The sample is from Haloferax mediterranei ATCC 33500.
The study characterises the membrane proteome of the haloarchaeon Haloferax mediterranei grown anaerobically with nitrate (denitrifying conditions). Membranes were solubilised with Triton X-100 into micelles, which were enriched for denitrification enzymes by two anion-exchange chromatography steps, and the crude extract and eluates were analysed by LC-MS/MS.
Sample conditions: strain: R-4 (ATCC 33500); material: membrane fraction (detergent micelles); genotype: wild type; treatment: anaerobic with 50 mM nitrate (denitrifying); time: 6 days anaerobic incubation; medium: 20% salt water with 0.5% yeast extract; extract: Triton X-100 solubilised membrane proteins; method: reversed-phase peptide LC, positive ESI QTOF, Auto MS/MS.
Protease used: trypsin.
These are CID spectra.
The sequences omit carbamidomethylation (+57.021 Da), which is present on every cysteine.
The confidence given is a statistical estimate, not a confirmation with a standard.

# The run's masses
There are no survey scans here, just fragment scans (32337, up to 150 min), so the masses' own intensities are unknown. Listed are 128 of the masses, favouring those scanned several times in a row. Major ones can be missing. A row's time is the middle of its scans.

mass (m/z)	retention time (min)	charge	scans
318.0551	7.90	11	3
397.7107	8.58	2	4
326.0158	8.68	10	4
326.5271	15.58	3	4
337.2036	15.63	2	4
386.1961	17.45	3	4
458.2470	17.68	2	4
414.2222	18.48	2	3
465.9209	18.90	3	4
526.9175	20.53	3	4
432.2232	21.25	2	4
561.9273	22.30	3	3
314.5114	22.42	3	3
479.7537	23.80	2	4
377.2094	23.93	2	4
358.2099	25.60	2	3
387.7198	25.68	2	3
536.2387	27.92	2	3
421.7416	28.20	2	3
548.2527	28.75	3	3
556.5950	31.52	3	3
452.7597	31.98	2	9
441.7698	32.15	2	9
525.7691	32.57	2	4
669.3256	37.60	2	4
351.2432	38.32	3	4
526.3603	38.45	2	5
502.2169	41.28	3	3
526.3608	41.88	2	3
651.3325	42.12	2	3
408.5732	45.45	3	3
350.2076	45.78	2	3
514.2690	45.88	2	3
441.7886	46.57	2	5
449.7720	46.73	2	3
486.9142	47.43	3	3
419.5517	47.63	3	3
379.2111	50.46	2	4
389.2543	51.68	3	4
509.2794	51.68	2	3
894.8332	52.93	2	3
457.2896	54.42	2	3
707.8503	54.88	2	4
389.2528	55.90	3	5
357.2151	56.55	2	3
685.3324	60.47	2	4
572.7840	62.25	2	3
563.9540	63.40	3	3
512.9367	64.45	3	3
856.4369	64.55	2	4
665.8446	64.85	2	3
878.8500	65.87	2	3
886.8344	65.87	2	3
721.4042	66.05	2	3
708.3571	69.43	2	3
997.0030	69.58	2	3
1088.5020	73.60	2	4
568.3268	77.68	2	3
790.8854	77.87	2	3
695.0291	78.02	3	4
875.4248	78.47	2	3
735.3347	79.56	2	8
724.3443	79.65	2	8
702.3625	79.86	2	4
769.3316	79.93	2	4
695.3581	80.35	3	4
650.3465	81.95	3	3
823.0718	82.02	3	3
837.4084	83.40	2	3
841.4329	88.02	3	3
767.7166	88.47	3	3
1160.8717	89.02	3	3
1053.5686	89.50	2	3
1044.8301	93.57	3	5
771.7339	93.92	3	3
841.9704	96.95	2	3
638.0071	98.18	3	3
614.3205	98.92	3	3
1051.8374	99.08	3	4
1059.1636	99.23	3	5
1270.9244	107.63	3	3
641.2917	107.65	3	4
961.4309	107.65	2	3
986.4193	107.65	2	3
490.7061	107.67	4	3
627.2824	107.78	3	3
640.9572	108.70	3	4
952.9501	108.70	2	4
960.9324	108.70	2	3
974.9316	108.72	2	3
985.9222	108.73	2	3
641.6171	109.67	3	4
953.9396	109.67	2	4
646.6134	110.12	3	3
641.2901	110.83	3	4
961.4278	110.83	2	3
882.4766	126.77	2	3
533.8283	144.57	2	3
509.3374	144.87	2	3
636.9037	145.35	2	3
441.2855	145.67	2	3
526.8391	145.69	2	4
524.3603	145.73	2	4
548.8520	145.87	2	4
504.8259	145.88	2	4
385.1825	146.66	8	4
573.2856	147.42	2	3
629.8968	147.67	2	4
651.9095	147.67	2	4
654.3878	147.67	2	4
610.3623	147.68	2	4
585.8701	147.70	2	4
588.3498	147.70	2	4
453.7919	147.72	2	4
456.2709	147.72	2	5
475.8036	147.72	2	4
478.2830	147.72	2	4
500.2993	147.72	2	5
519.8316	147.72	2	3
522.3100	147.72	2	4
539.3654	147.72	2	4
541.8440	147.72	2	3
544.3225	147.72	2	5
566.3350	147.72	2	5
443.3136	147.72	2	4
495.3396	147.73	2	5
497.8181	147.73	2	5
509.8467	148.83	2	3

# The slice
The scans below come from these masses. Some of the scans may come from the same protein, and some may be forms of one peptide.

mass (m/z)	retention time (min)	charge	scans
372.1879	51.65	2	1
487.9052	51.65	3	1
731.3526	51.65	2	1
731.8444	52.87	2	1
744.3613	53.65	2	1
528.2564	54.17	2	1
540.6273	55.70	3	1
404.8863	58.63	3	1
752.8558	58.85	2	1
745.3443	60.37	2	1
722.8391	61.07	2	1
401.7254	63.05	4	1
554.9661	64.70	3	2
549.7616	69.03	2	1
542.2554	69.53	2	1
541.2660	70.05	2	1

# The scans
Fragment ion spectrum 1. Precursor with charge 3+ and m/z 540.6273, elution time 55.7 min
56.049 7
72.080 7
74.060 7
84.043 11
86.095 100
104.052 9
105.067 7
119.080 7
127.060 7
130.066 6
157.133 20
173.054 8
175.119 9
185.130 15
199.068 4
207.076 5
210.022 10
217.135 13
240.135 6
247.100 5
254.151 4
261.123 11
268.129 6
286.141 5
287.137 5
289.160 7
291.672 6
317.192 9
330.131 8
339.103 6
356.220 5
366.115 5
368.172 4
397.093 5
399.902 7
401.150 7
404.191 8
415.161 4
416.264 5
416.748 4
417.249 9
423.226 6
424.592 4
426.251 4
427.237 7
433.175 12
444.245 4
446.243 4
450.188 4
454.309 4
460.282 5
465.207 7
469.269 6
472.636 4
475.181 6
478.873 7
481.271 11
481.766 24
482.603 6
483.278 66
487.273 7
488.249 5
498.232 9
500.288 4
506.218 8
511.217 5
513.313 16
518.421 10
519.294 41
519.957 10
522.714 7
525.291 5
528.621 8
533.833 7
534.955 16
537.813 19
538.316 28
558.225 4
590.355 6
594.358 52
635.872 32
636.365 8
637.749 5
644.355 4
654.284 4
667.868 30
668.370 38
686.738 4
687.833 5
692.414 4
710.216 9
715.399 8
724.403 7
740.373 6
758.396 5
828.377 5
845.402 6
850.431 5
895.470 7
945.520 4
What each peak is: 86.095 is immonium L/I; 104.052 is immonium M; 173.054 is b2; 175.119 is y1; 268.129 is b3-H2O; 286.141 is b3; 291.672 is y5(2+); 356.220 is internal LLE; 415.161 is b4-H2O; 416.748 is y7(2+); 426.251 is y4; 433.175 is b4; 481.271 is y8(2+); 483.278 is y12(3+); 519.294 is prec-CH4SO(3+); 534.955 is prec-NH3(3+); 537.813 is y9(2+); 594.358 is y10(2+); 635.872 is y11-CH4SO(2+); 667.868 is y11(2+); 668.370 is y11(2+) iso1; 692.414 is y12-CH4SO(2+); 715.399 is y12-H2O(2+); 724.403 is y12(2+)
Peptide matches:
1. GDIM(+15.99)LLEIHRPGPR, firm
Source protein: Serine protease (HFX_6076, I3RAE3)
Probably co-isolated: TCLIANTSNMPVAAR (3+, m/z 540.27): 317.192 is y3; 416.264 is y4; 513.313 is y5; 644.355 is y6; 758.396 is y7

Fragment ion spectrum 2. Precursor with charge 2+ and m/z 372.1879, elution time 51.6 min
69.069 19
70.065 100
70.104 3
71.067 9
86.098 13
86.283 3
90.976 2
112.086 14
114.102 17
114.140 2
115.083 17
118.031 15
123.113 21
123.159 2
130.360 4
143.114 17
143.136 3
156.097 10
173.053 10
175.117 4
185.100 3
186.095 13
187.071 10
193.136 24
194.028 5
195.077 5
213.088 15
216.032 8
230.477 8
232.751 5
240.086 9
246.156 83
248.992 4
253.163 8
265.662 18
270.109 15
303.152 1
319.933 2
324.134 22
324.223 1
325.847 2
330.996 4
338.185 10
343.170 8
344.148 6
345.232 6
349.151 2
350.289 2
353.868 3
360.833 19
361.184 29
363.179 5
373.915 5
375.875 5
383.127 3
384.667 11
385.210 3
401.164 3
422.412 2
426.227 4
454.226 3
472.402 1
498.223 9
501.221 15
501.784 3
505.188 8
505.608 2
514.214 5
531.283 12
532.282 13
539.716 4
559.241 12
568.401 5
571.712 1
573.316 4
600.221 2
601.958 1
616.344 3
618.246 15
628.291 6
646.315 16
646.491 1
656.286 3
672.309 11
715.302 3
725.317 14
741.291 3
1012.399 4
What each peak is: 70.065 is immonium P; 86.098 is immonium L/I; 112.086 is immonium R-NH3; 175.117 is y1; 195.077 is b2-H2O; 213.088 is b2; 246.156 is y2; 270.109 is b3; 343.170 is y3-H2O; 361.184 is y3; 363.179 is prec-H2O(2+); 498.223 is b5; 531.283 is y5; 646.315 is y6
Peptide matches:
1. PDGIDAR, good
Source protein: Serine protease (HFX_6076, I3RAE3)

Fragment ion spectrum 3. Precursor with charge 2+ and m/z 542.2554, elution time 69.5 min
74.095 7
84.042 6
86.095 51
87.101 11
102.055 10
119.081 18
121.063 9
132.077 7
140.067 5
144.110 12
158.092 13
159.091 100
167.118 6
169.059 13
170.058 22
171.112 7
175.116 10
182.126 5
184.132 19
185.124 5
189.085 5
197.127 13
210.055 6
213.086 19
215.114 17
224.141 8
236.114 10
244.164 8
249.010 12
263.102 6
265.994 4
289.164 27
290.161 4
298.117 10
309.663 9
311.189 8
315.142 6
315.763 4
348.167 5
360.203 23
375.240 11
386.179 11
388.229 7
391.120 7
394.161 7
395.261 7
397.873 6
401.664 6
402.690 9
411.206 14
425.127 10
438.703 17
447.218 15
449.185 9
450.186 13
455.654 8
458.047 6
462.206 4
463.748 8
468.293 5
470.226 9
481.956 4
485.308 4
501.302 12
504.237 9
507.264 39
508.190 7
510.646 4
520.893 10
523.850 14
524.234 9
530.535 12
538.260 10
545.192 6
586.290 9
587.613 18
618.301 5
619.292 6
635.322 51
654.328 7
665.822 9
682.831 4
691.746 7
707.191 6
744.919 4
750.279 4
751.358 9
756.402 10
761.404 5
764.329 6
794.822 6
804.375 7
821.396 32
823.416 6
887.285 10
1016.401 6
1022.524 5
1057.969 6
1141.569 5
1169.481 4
What each peak is: 158.092 is y1-NH3; 159.091 is immonium W; 175.116 is y1; 215.114 is y2-NH3; 263.102 is b2; 289.164 is y3; 360.203 is y4; 386.179 is internal AWQ; 402.690 is y7-NH3(2+); 411.206 is y7(2+); 449.185 is b3; 507.264 is y5; 618.301 is y6-NH3; 635.322 is y6; 804.375 is y7-NH3; 821.396 is y7
Peptide matches:
1. (+27.99)-YAWQFAGGR, good
Source protein: Serine protease (HFX_6076, I3RAE3)

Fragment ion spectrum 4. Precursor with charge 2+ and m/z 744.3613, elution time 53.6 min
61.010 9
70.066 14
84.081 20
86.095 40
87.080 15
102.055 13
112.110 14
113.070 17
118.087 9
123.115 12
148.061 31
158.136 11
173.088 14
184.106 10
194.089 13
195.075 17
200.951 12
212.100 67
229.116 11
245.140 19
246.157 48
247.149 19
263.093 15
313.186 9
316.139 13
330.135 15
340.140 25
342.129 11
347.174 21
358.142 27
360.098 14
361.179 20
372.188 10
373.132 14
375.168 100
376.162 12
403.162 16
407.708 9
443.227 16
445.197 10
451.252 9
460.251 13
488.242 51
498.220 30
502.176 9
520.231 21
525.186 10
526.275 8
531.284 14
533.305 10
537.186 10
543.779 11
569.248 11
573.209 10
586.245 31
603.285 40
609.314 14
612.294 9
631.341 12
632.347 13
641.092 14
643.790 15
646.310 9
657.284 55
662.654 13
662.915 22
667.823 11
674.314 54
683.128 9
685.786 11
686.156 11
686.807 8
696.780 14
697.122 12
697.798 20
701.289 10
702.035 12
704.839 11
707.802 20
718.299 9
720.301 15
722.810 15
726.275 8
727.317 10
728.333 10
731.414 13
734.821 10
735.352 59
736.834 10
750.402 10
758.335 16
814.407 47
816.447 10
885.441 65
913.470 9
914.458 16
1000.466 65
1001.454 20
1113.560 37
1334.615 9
Relative to scan 2, the neutral mass is about 744.35 Da heavier. Recurring here: scan 2's y2, y3, y5 and y6.
What each peak is: 70.066 is immonium P; 86.095 is immonium L/I; 184.106 is a2; 194.089 is b2-H2O; 195.075 is b2-NH3; 212.100 is b2; 229.116 is internal LD; 246.157 is y2; 347.174 is a3; 358.142 is b3-NH3; 361.179 is y3; 372.188 is y7(2+); 375.168 is b3; 407.708 is y8(2+); 443.227 is y9(2+); 488.242 is b4; 498.220 is internal PDGID; 531.284 is y5; 586.245 is b5-NH3; 603.285 is b5; 646.310 is y6; 657.284 is b6-NH3; 674.314 is b6; 728.333 is b7-NH3; 735.352 is prec-H2O(2+); 814.407 is y8; 885.441 is y9; 1000.466 is y10; 1113.560 is y11
Peptide matches:
1. (+26.02)-QGYLDAAPDGIDAR, good
Source protein: Serine protease (HFX_6076, I3RAE3)

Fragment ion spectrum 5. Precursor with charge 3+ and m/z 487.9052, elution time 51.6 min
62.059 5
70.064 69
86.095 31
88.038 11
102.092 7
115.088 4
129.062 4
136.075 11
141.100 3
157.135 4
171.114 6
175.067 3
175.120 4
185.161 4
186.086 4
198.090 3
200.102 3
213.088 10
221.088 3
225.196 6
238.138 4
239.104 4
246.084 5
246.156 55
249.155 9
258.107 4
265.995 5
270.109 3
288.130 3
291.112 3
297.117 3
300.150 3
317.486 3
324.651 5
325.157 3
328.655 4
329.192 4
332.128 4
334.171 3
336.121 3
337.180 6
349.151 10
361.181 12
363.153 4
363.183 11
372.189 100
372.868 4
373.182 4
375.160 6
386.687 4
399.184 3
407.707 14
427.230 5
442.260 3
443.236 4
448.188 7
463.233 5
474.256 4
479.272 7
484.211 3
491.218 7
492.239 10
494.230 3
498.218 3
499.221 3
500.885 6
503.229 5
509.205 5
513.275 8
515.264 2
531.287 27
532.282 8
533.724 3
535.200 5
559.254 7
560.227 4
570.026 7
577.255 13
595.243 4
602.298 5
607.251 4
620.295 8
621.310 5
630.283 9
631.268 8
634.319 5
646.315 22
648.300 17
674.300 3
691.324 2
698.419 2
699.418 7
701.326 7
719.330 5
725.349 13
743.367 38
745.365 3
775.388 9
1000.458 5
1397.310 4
Relative to scan 4, this peptide measures about 26.01 Da lighter. Recurring here: scan 4's y2, y3, y5, y6, y7(2+), y8(2+) and y10. Shifted by that mass: that scan's b2 to 186.086, b3 to 349.151, b6 to 648.300.
What each peak is: 70.064 is immonium P; 86.095 is immonium L/I; 88.038 is immonium D; 136.075 is immonium Y; 171.114 is internal GI; 175.120 is y1; 186.086 is b2; 213.088 is internal PD; 246.156 is y2; 258.107 is internal DAA; 270.109 is internal PDG; 332.128 is b3-NH3; 349.151 is b3; 361.181 is y3; 363.183 is y7-H2O(2+); 372.189 is y7(2+); 407.707 is y8(2+); 498.218 is internal PDGID; 513.275 is y5-H2O; 531.287 is y5; 559.254 is b5-H2O; 560.227 is b5-NH3; 577.255 is b5; 630.283 is b6-H2O; 631.268 is b6-NH3; 646.315 is y6; 648.300 is b6; 701.326 is b7-H2O; 719.330 is b7; 725.349 is y7-H2O; 743.367 is y7; 1000.458 is y10
Peptide matches:
1. QGYLDAAPDGIDAR, firm
Source protein: Serine protease (HFX_6076, I3RAE3)

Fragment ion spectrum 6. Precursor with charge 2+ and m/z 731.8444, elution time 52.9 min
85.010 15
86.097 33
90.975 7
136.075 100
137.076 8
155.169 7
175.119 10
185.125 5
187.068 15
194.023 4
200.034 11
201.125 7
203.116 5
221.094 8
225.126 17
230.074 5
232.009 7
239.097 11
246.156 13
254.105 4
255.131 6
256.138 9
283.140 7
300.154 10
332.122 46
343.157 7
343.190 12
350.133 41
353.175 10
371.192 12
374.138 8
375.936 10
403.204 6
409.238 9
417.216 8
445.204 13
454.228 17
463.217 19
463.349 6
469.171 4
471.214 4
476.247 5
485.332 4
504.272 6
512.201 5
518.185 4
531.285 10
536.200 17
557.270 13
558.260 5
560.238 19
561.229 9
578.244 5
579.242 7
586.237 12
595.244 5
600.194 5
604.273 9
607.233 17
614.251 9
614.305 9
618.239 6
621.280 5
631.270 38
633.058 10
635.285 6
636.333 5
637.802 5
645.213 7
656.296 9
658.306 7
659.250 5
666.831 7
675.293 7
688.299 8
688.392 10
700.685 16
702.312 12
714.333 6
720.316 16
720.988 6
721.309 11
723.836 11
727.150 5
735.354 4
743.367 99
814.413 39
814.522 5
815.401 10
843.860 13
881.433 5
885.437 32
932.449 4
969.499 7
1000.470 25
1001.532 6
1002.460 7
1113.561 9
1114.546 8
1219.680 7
Against scan 5, the neutral mass is about 0.98 Da heavier. Recurring here: scan 5's y1, y2, y5, y7 and y10. Moved by the same mass: scan 5's b2 to 187.068, b3 to 350.133, b5 to 578.244, b7 to 720.316.
What each peak is: 86.097 is immonium L/I; 136.075 is immonium Y; 137.076 is immonium Y iso1; 175.119 is y1; 187.068 is b2; 246.156 is y2; 300.154 is internal LDA; 332.122 is b3-H2O; 350.133 is b3; 371.192 is internal LDAA; 445.204 is b4-H2O; 463.217 is b4; 531.285 is y5; 557.270 is y11(2+); 560.238 is b5-H2O; 578.244 is b5; 631.270 is b6-H2O; 658.306 is y13-H2O(2+); 702.312 is b7-H2O; 720.316 is b7; 743.367 is y7; 814.413 is y8; 885.437 is y9; 1000.470 is y10; 1113.561 is y11
Peptide matches:
1. Q(+0.98)GYLDAAPDGIDAR, firm
Source protein: Serine protease (HFX_6076, I3RAE3)

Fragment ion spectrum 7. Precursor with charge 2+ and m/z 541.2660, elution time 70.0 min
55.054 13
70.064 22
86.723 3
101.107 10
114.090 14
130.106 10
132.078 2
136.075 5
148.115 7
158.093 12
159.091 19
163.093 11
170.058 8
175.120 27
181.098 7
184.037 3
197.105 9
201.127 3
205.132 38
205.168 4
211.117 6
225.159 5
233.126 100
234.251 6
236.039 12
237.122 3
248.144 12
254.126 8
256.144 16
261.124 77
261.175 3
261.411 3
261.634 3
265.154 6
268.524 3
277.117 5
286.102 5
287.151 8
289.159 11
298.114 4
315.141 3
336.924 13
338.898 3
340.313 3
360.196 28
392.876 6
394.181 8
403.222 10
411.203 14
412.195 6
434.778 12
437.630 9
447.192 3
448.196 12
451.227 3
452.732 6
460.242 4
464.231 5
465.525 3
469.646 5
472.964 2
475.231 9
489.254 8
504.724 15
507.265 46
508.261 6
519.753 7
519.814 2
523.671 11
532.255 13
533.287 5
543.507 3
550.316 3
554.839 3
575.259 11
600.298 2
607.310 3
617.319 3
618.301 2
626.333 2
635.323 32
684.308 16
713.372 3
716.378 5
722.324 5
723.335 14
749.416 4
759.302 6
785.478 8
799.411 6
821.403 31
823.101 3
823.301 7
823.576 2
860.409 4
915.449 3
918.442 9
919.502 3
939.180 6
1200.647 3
Relative to scan 3, the neutral mass is about 1.98 Da lighter. Shared peaks include scan 3's y1, y3, y4, y5, y6, y7 and y7(2+). Moved by the same mass: scan 3's b2 to 261.124.
What each peak is: 136.075 is immonium Y; 158.093 is y1-NH3; 159.091 is immonium W; 175.120 is y1; 233.126 is a2; 261.124 is b2; 287.151 is internal WQ-CO; 289.159 is y3; 315.141 is internal WQ; 360.196 is y4; 411.203 is y7(2+); 507.265 is y5; 532.255 is prec-H2O(2+); 575.259 is b4; 618.301 is y6-NH3; 635.323 is y6; 722.324 is b5; 821.403 is y7
Peptide matches:
1. (+26.02)-YAWQFAGGR, fair
Source protein: Serine protease (HFX_6076, I3RAE3), if the peptide is right

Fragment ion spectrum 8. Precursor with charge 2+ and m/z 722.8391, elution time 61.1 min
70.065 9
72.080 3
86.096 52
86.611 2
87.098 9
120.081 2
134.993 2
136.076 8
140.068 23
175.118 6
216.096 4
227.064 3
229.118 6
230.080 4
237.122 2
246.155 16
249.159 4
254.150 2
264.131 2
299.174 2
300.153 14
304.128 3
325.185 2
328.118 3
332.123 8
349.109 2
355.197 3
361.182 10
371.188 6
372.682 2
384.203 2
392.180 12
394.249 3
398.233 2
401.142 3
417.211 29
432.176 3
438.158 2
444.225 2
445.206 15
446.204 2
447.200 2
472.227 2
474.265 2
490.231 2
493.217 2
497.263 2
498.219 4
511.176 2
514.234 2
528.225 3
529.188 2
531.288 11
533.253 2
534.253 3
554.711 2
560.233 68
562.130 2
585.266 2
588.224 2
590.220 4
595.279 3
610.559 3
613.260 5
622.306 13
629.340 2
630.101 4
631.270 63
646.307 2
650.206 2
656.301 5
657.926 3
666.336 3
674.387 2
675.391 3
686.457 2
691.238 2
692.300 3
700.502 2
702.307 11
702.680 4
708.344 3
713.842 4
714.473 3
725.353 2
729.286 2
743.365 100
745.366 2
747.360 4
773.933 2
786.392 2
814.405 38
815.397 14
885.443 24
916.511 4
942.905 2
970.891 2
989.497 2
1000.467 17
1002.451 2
Against scan 5, the neutral mass is about 17.03 Da lighter. Recurring here: that scan's y1, y2, y3, y5, y6, y7 and y10. Moved by the same mass: that scan's b3 to 332.123, b5 to 560.233, b6 to 631.270, b7 to 702.307.
What each peak is: 70.065 is immonium P; 86.096 is immonium L/I; 136.076 is immonium Y; 175.118 is y1; 229.118 is internal LD; 246.155 is y2; 300.153 is internal LDA; 304.128 is a3; 332.123 is b3; 361.182 is y3; 392.180 is internal YLD; 417.211 is a4; 445.206 is b4; 474.265 is y4; 498.219 is internal PDGID; 531.288 is y5; 560.233 is b5; 613.260 is b6-H2O; 631.270 is b6; 646.307 is y6; 702.307 is b7; 725.353 is y7-H2O; 743.365 is y7; 814.405 is y8; 885.443 is y9; 1000.467 is y10
Peptide matches:
1. (-17.03)-QGYLDAAPDGIDAR, firm
Source protein: Serine protease (HFX_6076, I3RAE3)

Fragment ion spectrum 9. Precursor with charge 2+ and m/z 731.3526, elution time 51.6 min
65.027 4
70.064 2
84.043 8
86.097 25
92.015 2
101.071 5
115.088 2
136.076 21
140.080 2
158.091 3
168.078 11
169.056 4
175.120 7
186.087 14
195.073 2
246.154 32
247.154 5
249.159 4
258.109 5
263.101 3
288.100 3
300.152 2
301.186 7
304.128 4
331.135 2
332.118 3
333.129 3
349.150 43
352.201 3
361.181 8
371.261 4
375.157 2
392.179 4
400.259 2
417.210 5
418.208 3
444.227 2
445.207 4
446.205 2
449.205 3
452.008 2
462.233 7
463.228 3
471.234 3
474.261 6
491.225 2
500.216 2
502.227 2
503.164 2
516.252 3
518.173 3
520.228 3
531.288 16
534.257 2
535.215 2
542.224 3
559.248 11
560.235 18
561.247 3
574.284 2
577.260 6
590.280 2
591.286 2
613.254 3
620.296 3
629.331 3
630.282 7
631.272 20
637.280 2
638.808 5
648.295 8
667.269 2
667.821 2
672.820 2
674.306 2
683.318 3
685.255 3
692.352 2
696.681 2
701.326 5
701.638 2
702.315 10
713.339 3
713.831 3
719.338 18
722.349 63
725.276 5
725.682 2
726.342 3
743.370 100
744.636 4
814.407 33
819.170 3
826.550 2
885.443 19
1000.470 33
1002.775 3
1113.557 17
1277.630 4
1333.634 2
The same neutral mass as scan 5, in a different charge state and at about the same time. The peaks in common include that scan's b6, b7, y1, y2, y3, y5, y7 and y10.
What each peak is: 70.064 is immonium P; 84.043 is immonium Q-NH3; 86.097 is immonium L/I; 101.071 is a1; 136.076 is immonium Y; 158.091 is a2; 168.078 is b2-H2O; 175.120 is y1; 186.087 is b2; 246.154 is y2; 258.109 is internal DAA; 300.152 is internal LDA; 331.135 is b3-H2O; 332.118 is b3-NH3; 349.150 is b3; 361.181 is y3; 392.179 is internal YLD; 444.227 is b4-H2O; 445.207 is b4-NH3; 449.205 is internal GYLD; 462.233 is b4; 474.261 is y4; 531.288 is y5; 559.248 is b5-H2O; 560.235 is b5-NH3; 577.260 is b5; 630.282 is b6-H2O; 631.272 is b6-NH3; 638.808 is y12(2+); 648.295 is b6; 701.326 is b7-H2O; 702.315 is b7-NH3; 719.338 is b7; 722.349 is prec-H2O(2+); 726.342 is y7-NH3; 743.370 is y7; 814.407 is y8; 885.443 is y9; 1000.470 is y10; 1113.557 is y11; 1333.634 is y13
Peptide matches:
1. QGYLDAAPDGIDAR, firm
Source protein: Serine protease (HFX_6076, I3RAE3)

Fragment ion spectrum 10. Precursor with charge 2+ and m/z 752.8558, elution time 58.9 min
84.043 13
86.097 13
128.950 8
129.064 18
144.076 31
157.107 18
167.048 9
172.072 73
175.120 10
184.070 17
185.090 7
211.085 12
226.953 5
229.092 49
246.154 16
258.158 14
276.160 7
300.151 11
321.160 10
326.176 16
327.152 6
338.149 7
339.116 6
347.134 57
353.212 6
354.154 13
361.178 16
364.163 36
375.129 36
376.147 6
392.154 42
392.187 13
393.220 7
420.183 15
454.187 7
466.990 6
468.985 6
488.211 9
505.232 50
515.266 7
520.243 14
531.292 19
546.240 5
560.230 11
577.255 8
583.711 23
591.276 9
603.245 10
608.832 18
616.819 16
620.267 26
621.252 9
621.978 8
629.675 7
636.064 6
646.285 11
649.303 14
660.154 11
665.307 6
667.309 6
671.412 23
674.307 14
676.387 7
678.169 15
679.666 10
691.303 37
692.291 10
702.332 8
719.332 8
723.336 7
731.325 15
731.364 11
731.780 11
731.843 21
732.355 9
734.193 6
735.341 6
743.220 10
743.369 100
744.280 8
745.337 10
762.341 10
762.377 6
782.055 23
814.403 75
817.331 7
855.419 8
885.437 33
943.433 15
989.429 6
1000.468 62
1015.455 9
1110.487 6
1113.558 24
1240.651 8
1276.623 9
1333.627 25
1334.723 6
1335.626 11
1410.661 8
Against scan 5, this peptide measures about 43.00 Da heavier. The peaks in common include scan 5's y1, y2, y3, y5, y7 and y10. Moved by the same mass: scan 5's b2 to 229.092, b3 to 392.154, b5 to 620.267, b6 to 691.303, b7 to 762.341.
What each peak is: 84.043 is immonium Q-NH3; 86.097 is immonium L/I; 144.076 is a1; 157.107 is y1-H2O; 172.072 is b1; 175.120 is y1; 211.085 is b2-H2O; 229.092 is b2; 246.154 is y2; 361.178 is y3; 364.163 is a3; 375.129 is b3-NH3; 392.154 is b3; 488.211 is b4-NH3; 505.232 is b4; 531.292 is y5; 603.245 is b5-NH3; 620.267 is b5; 691.303 is b6; 743.369 is y7; 762.341 is b7; 814.403 is y8; 885.437 is y9; 1000.468 is y10; 1113.558 is y11; 1276.623 is y12; 1333.627 is y13
Peptide matches:
1. (+43.01)-QGYLDAAPDGIDAR, good
Source protein: Serine protease (HFX_6076, I3RAE3)

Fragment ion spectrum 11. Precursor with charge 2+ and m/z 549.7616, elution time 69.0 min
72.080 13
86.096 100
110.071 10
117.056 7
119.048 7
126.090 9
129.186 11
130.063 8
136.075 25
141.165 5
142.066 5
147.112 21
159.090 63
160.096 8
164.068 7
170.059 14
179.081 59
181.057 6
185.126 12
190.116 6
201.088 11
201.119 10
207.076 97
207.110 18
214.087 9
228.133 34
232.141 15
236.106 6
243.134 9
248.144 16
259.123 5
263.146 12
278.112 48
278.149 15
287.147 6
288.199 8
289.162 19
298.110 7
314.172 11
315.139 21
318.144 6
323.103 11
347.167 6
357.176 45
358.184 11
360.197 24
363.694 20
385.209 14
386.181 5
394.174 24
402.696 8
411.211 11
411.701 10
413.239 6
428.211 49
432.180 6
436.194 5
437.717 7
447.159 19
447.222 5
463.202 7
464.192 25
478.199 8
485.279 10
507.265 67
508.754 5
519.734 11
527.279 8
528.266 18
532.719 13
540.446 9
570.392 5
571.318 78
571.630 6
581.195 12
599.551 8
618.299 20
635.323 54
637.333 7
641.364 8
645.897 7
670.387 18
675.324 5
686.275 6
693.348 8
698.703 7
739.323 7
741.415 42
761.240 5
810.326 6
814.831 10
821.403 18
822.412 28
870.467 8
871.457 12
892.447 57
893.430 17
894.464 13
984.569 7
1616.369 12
Against scan 3, the neutral mass is about 15.01 Da heavier. The peaks in common include that scan's y3, y4, y5, y6, y7 and y7(2+). Shifted by that mass: scan 3's b2 to 278.112, b3 to 464.192.
What each peak is: 136.075 is immonium Y; 159.090 is immonium W; 179.081 is a1; 207.076 is b1; 232.141 is y2; 278.112 is b2; 289.162 is y3; 360.197 is y4; 386.181 is internal AWQ; 402.696 is y7-NH3(2+); 411.211 is y7(2+); 436.194 is a3; 464.192 is b3; 507.265 is y5; 618.299 is y6-NH3; 635.323 is y6; 739.323 is b5; 821.403 is y7; 892.447 is y8
Peptide matches:
1. (+43.01)-YAWQFAGGR, good
Source protein: Serine protease (HFX_6076, I3RAE3)

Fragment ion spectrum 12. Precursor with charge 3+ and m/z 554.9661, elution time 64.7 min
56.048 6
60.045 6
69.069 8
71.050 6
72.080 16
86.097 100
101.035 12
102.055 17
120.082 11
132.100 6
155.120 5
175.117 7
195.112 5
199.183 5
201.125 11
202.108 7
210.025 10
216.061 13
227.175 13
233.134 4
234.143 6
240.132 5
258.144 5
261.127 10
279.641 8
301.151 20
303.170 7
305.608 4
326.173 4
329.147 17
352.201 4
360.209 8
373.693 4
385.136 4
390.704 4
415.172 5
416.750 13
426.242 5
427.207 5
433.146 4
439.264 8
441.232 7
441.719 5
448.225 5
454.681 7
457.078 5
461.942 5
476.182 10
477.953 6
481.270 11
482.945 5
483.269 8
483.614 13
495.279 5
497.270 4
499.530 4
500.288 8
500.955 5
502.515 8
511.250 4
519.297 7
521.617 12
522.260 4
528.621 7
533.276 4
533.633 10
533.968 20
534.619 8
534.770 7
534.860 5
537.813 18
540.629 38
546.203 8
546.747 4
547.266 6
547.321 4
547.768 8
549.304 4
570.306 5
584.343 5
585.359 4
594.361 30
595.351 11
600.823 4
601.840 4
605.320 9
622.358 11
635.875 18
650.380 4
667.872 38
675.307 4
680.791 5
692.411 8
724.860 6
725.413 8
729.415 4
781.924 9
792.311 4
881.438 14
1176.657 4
Against scan 1, this peptide measures about 43.02 Da heavier. Shared peaks include that scan's y1, y4, y7(2+), y8(2+), y9(2+), y10(2+) and y11(2+). Moved by the same mass: that scan's b4 to 476.182.
What each peak is: 86.097 is immonium L/I; 101.035 is b1; 102.055 is immonium E; 175.117 is y1; 216.061 is b2; 301.151 is a3; 329.147 is b3; 360.209 is y6(2+); 416.750 is y7(2+); 426.242 is y4; 476.182 is b4; 481.270 is y8(2+); 533.633 is prec-CH4SO(3+); 537.813 is y9(2+); 585.359 is y10-H2O(2+); 594.361 is y10(2+); 635.875 is y11-CH4SO(2+); 667.872 is y11(2+); 781.924 is y13(2+)
Peptide matches:
1. (+43.01)-GDIM(+15.99)LLEIHRPGPR, good
Source protein: Serine protease (HFX_6076, I3RAE3)

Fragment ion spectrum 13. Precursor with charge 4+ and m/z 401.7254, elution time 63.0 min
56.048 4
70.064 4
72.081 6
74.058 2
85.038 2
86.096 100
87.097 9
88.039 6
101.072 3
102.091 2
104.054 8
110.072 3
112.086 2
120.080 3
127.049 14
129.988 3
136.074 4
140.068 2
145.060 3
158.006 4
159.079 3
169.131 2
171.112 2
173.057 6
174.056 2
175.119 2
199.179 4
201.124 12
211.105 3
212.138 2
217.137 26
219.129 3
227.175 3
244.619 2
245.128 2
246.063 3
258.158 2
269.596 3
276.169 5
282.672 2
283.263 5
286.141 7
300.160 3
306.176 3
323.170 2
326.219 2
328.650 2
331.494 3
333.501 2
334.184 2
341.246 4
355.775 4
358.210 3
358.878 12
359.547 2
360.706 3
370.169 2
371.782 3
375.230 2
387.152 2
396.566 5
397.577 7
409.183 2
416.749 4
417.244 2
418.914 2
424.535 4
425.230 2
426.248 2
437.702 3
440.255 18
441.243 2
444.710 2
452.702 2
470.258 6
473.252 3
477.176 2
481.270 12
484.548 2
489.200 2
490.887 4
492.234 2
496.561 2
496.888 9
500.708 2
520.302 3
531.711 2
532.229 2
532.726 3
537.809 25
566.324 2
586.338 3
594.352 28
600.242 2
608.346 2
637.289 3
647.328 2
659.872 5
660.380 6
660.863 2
Relative to scan 1, this peptide measures about 15.99 Da lighter. Shared peaks include that scan's b2, b3, y1, y4, y7(2+), y8(2+), y9(2+) and y10(2+). Shifted by that mass, divided by the ion's charge: scan 1's y11(2+) to 659.872.
What each peak is: 70.064 is immonium P; 86.096 is immonium L/I; 88.039 is immonium D; 104.054 is immonium M; 110.072 is immonium H; 112.086 is immonium R-NH3; 145.060 is a2; 173.057 is b2; 175.119 is y1; 199.179 is internal LL-CO; 227.175 is internal LL; 286.141 is b3; 358.878 is y9(3+); 396.566 is y10(3+); 416.749 is y7(2+); 426.248 is y4; 440.255 is y11(3+); 481.270 is y8(2+); 537.809 is y9(2+); 594.352 is y10(2+); 659.872 is y11(2+)
Peptide matches:
1. GDIMLLEIHRPGPR, firm
Source protein: Serine protease (HFX_6076, I3RAE3)

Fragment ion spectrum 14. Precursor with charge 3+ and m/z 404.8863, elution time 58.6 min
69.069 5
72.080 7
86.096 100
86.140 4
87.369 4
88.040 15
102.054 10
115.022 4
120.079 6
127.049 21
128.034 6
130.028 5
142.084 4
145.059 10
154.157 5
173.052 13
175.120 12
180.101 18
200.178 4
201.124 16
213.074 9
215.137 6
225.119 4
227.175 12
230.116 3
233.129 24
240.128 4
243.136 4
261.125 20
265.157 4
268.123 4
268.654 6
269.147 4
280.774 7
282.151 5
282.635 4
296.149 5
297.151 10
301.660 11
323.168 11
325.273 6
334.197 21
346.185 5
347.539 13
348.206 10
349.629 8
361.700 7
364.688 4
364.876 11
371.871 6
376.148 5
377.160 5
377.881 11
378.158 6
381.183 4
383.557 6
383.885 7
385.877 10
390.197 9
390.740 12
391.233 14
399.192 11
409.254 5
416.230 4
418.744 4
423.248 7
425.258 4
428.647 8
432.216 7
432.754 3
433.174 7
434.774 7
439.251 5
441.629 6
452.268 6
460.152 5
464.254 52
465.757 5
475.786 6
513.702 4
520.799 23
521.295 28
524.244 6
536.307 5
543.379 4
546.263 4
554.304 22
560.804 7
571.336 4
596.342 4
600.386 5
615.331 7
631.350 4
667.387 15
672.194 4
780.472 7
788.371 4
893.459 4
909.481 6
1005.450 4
Against scan 1, this peptide measures about 407.22 Da lighter. Shared peaks include scan 1's b4 and y1. Moved by the same mass, divided by the ion's charge: scan 1's y9(2+) to 334.197 (y5(2+) here), y10(2+) to 390.740 (y6(2+) here), y11(2+) to 464.254 (y7(2+) here), y12(2+) to 520.799 (y8(2+) here).
What each peak is: 86.096 is immonium L/I; 88.040 is immonium D; 102.054 is immonium E; 145.059 is a2; 175.120 is y1; 268.654 is y4-H2O(2+); 334.197 is y5(2+); 385.877 is y9(3+); 390.740 is y6(2+); 425.258 is y3; 433.174 is b4; 464.254 is y7(2+); 520.799 is y8(2+); 546.263 is b5; 554.304 is y4; 667.387 is y5; 780.472 is y6
Peptide matches:
1. GDIM(+15.99)LLEIHR, firm
Source protein: Serine protease (HFX_6076, I3RAE3)

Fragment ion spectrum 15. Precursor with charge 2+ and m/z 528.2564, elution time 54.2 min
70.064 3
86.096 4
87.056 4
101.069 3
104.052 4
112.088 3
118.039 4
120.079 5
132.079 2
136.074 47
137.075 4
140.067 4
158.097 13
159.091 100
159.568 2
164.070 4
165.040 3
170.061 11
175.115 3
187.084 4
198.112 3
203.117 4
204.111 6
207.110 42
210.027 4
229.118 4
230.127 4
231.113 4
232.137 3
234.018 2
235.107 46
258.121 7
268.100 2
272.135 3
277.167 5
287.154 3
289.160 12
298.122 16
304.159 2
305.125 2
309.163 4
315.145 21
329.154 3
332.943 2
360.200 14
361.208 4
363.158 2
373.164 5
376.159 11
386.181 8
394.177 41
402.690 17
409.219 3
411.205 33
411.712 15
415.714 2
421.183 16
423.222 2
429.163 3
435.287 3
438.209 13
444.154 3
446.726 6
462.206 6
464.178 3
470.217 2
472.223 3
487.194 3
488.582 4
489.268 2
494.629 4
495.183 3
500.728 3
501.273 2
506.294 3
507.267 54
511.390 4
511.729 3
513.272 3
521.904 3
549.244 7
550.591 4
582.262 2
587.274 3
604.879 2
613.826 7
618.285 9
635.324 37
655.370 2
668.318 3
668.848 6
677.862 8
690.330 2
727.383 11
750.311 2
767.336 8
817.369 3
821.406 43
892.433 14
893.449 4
Compared with scan 3, the neutral mass is about 28.00 Da lighter. Recurring here: scan 3's y3, y4, y5, y6, y7 and y7(2+). Shifted by that mass: that scan's b2 to 235.107, b3 to 421.183.
What each peak is: 101.069 is immonium Q; 112.088 is immonium R-NH3; 120.079 is immonium F; 136.074 is immonium Y; 159.091 is immonium W; 207.110 is a2; 230.127 is internal AW-CO; 232.137 is y2; 235.107 is b2; 258.121 is internal AW; 272.135 is y3-NH3; 289.160 is y3; 315.145 is internal WQ; 360.200 is y4; 386.181 is internal AWQ; 402.690 is y7-NH3(2+); 411.205 is y7(2+); 421.183 is b3; 438.209 is y8-NH3(2+); 446.726 is y8(2+); 507.267 is y5; 549.244 is b4; 635.324 is y6; 750.311 is b6-NH3; 767.336 is b6; 821.406 is y7; 892.433 is y8
Peptide matches:
1. YAWQFAGGR, firm
Source protein: Serine protease (HFX_6076, I3RAE3)

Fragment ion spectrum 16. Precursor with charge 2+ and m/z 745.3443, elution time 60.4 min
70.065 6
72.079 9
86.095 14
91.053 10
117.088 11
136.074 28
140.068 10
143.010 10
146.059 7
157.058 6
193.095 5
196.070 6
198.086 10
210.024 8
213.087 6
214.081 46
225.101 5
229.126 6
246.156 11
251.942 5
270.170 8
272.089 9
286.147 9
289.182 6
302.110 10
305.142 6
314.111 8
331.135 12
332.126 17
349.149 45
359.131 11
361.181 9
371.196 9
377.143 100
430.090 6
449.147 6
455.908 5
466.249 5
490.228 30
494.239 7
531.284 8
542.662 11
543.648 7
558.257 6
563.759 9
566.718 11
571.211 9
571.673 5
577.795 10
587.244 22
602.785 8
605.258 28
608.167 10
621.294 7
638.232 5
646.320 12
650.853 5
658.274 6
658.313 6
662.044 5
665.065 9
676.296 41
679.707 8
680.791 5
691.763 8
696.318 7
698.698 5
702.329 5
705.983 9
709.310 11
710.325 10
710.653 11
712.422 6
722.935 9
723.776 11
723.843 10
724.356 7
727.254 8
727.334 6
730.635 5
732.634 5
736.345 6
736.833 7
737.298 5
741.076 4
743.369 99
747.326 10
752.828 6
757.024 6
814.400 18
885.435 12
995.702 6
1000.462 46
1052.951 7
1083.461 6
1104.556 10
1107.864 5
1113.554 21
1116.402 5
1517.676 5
Against scan 5, this peptide measures about 27.98 Da heavier. Recurring here: that scan's y2, y3, y5, y6, y7 and y10. Shifted by that mass: scan 5's b6 to 676.296, b7 to 747.326.
What each peak is: 70.065 is immonium P; 86.095 is immonium L/I; 136.074 is immonium Y; 157.058 is b1; 196.070 is b2-H2O; 213.087 is internal PD; 214.081 is b2; 229.126 is y2-NH3; 246.156 is y2; 349.149 is a3; 359.131 is b3-H2O; 361.181 is y3; 377.143 is b3; 490.228 is b4; 531.284 is y5; 587.244 is b5-H2O; 605.258 is b5; 646.320 is y6; 658.274 is b6-H2O; 658.313 is y13-H2O(2+); 676.296 is b6; 736.345 is prec-H2O(2+); 736.833 is prec-NH3(2+); 743.369 is y7; 747.326 is b7; 814.400 is y8; 885.435 is y9; 1000.462 is y10; 1113.554 is y11
Peptide matches:
1. (+27.99)-QGYLDAAPDGIDAR, good
Source protein: Serine protease (HFX_6076, I3RAE3)

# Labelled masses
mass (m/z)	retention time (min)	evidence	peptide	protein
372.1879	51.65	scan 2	PDGIDAR	Serine protease (I3RAE3)
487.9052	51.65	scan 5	QGYLDAAPDGIDAR	Serine protease (I3RAE3)
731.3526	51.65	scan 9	QGYLDAAPDGIDAR	Serine protease (I3RAE3)
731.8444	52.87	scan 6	Q(+0.98)GYLDAAPDGIDAR	Serine protease (I3RAE3)
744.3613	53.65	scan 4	(+26.02)-QGYLDAAPDGIDAR	Serine protease (I3RAE3)
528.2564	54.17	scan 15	YAWQFAGGR	Serine protease (I3RAE3)
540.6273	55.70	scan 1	GDIM(+15.99)LLEIHRPGPR	Serine protease (I3RAE3)
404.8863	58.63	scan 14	GDIM(+15.99)LLEIHR	Serine protease (I3RAE3)
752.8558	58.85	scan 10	(+43.01)-QGYLDAAPDGIDAR	Serine protease (I3RAE3)
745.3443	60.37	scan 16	(+27.99)-QGYLDAAPDGIDAR	Serine protease (I3RAE3)
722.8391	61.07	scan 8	(-17.03)-QGYLDAAPDGIDAR	Serine protease (I3RAE3)
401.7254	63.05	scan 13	GDIMLLEIHRPGPR	Serine protease (I3RAE3)
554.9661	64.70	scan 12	(+43.01)-GDIM(+15.99)LLEIHRPGPR	Serine protease (I3RAE3)
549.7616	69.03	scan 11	(+43.01)-YAWQFAGGR	Serine protease (I3RAE3)
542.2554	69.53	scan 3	(+27.99)-YAWQFAGGR	Serine protease (I3RAE3)
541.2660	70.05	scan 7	(+26.02)-YAWQFAGGR (uncertain)	Serine protease (I3RAE3), if the peptide is right

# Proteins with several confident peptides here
- Scans 1, 2, 3, 4, 5, 6, 8, 9, 10, 11, 12, 13, 14, 15 and 16: 5 peptides of Serine protease (HFX_6076, I3RAE3). These scans cover residues 155-177 and 264-277 of its 576 residues. Scan 7 may belong here too.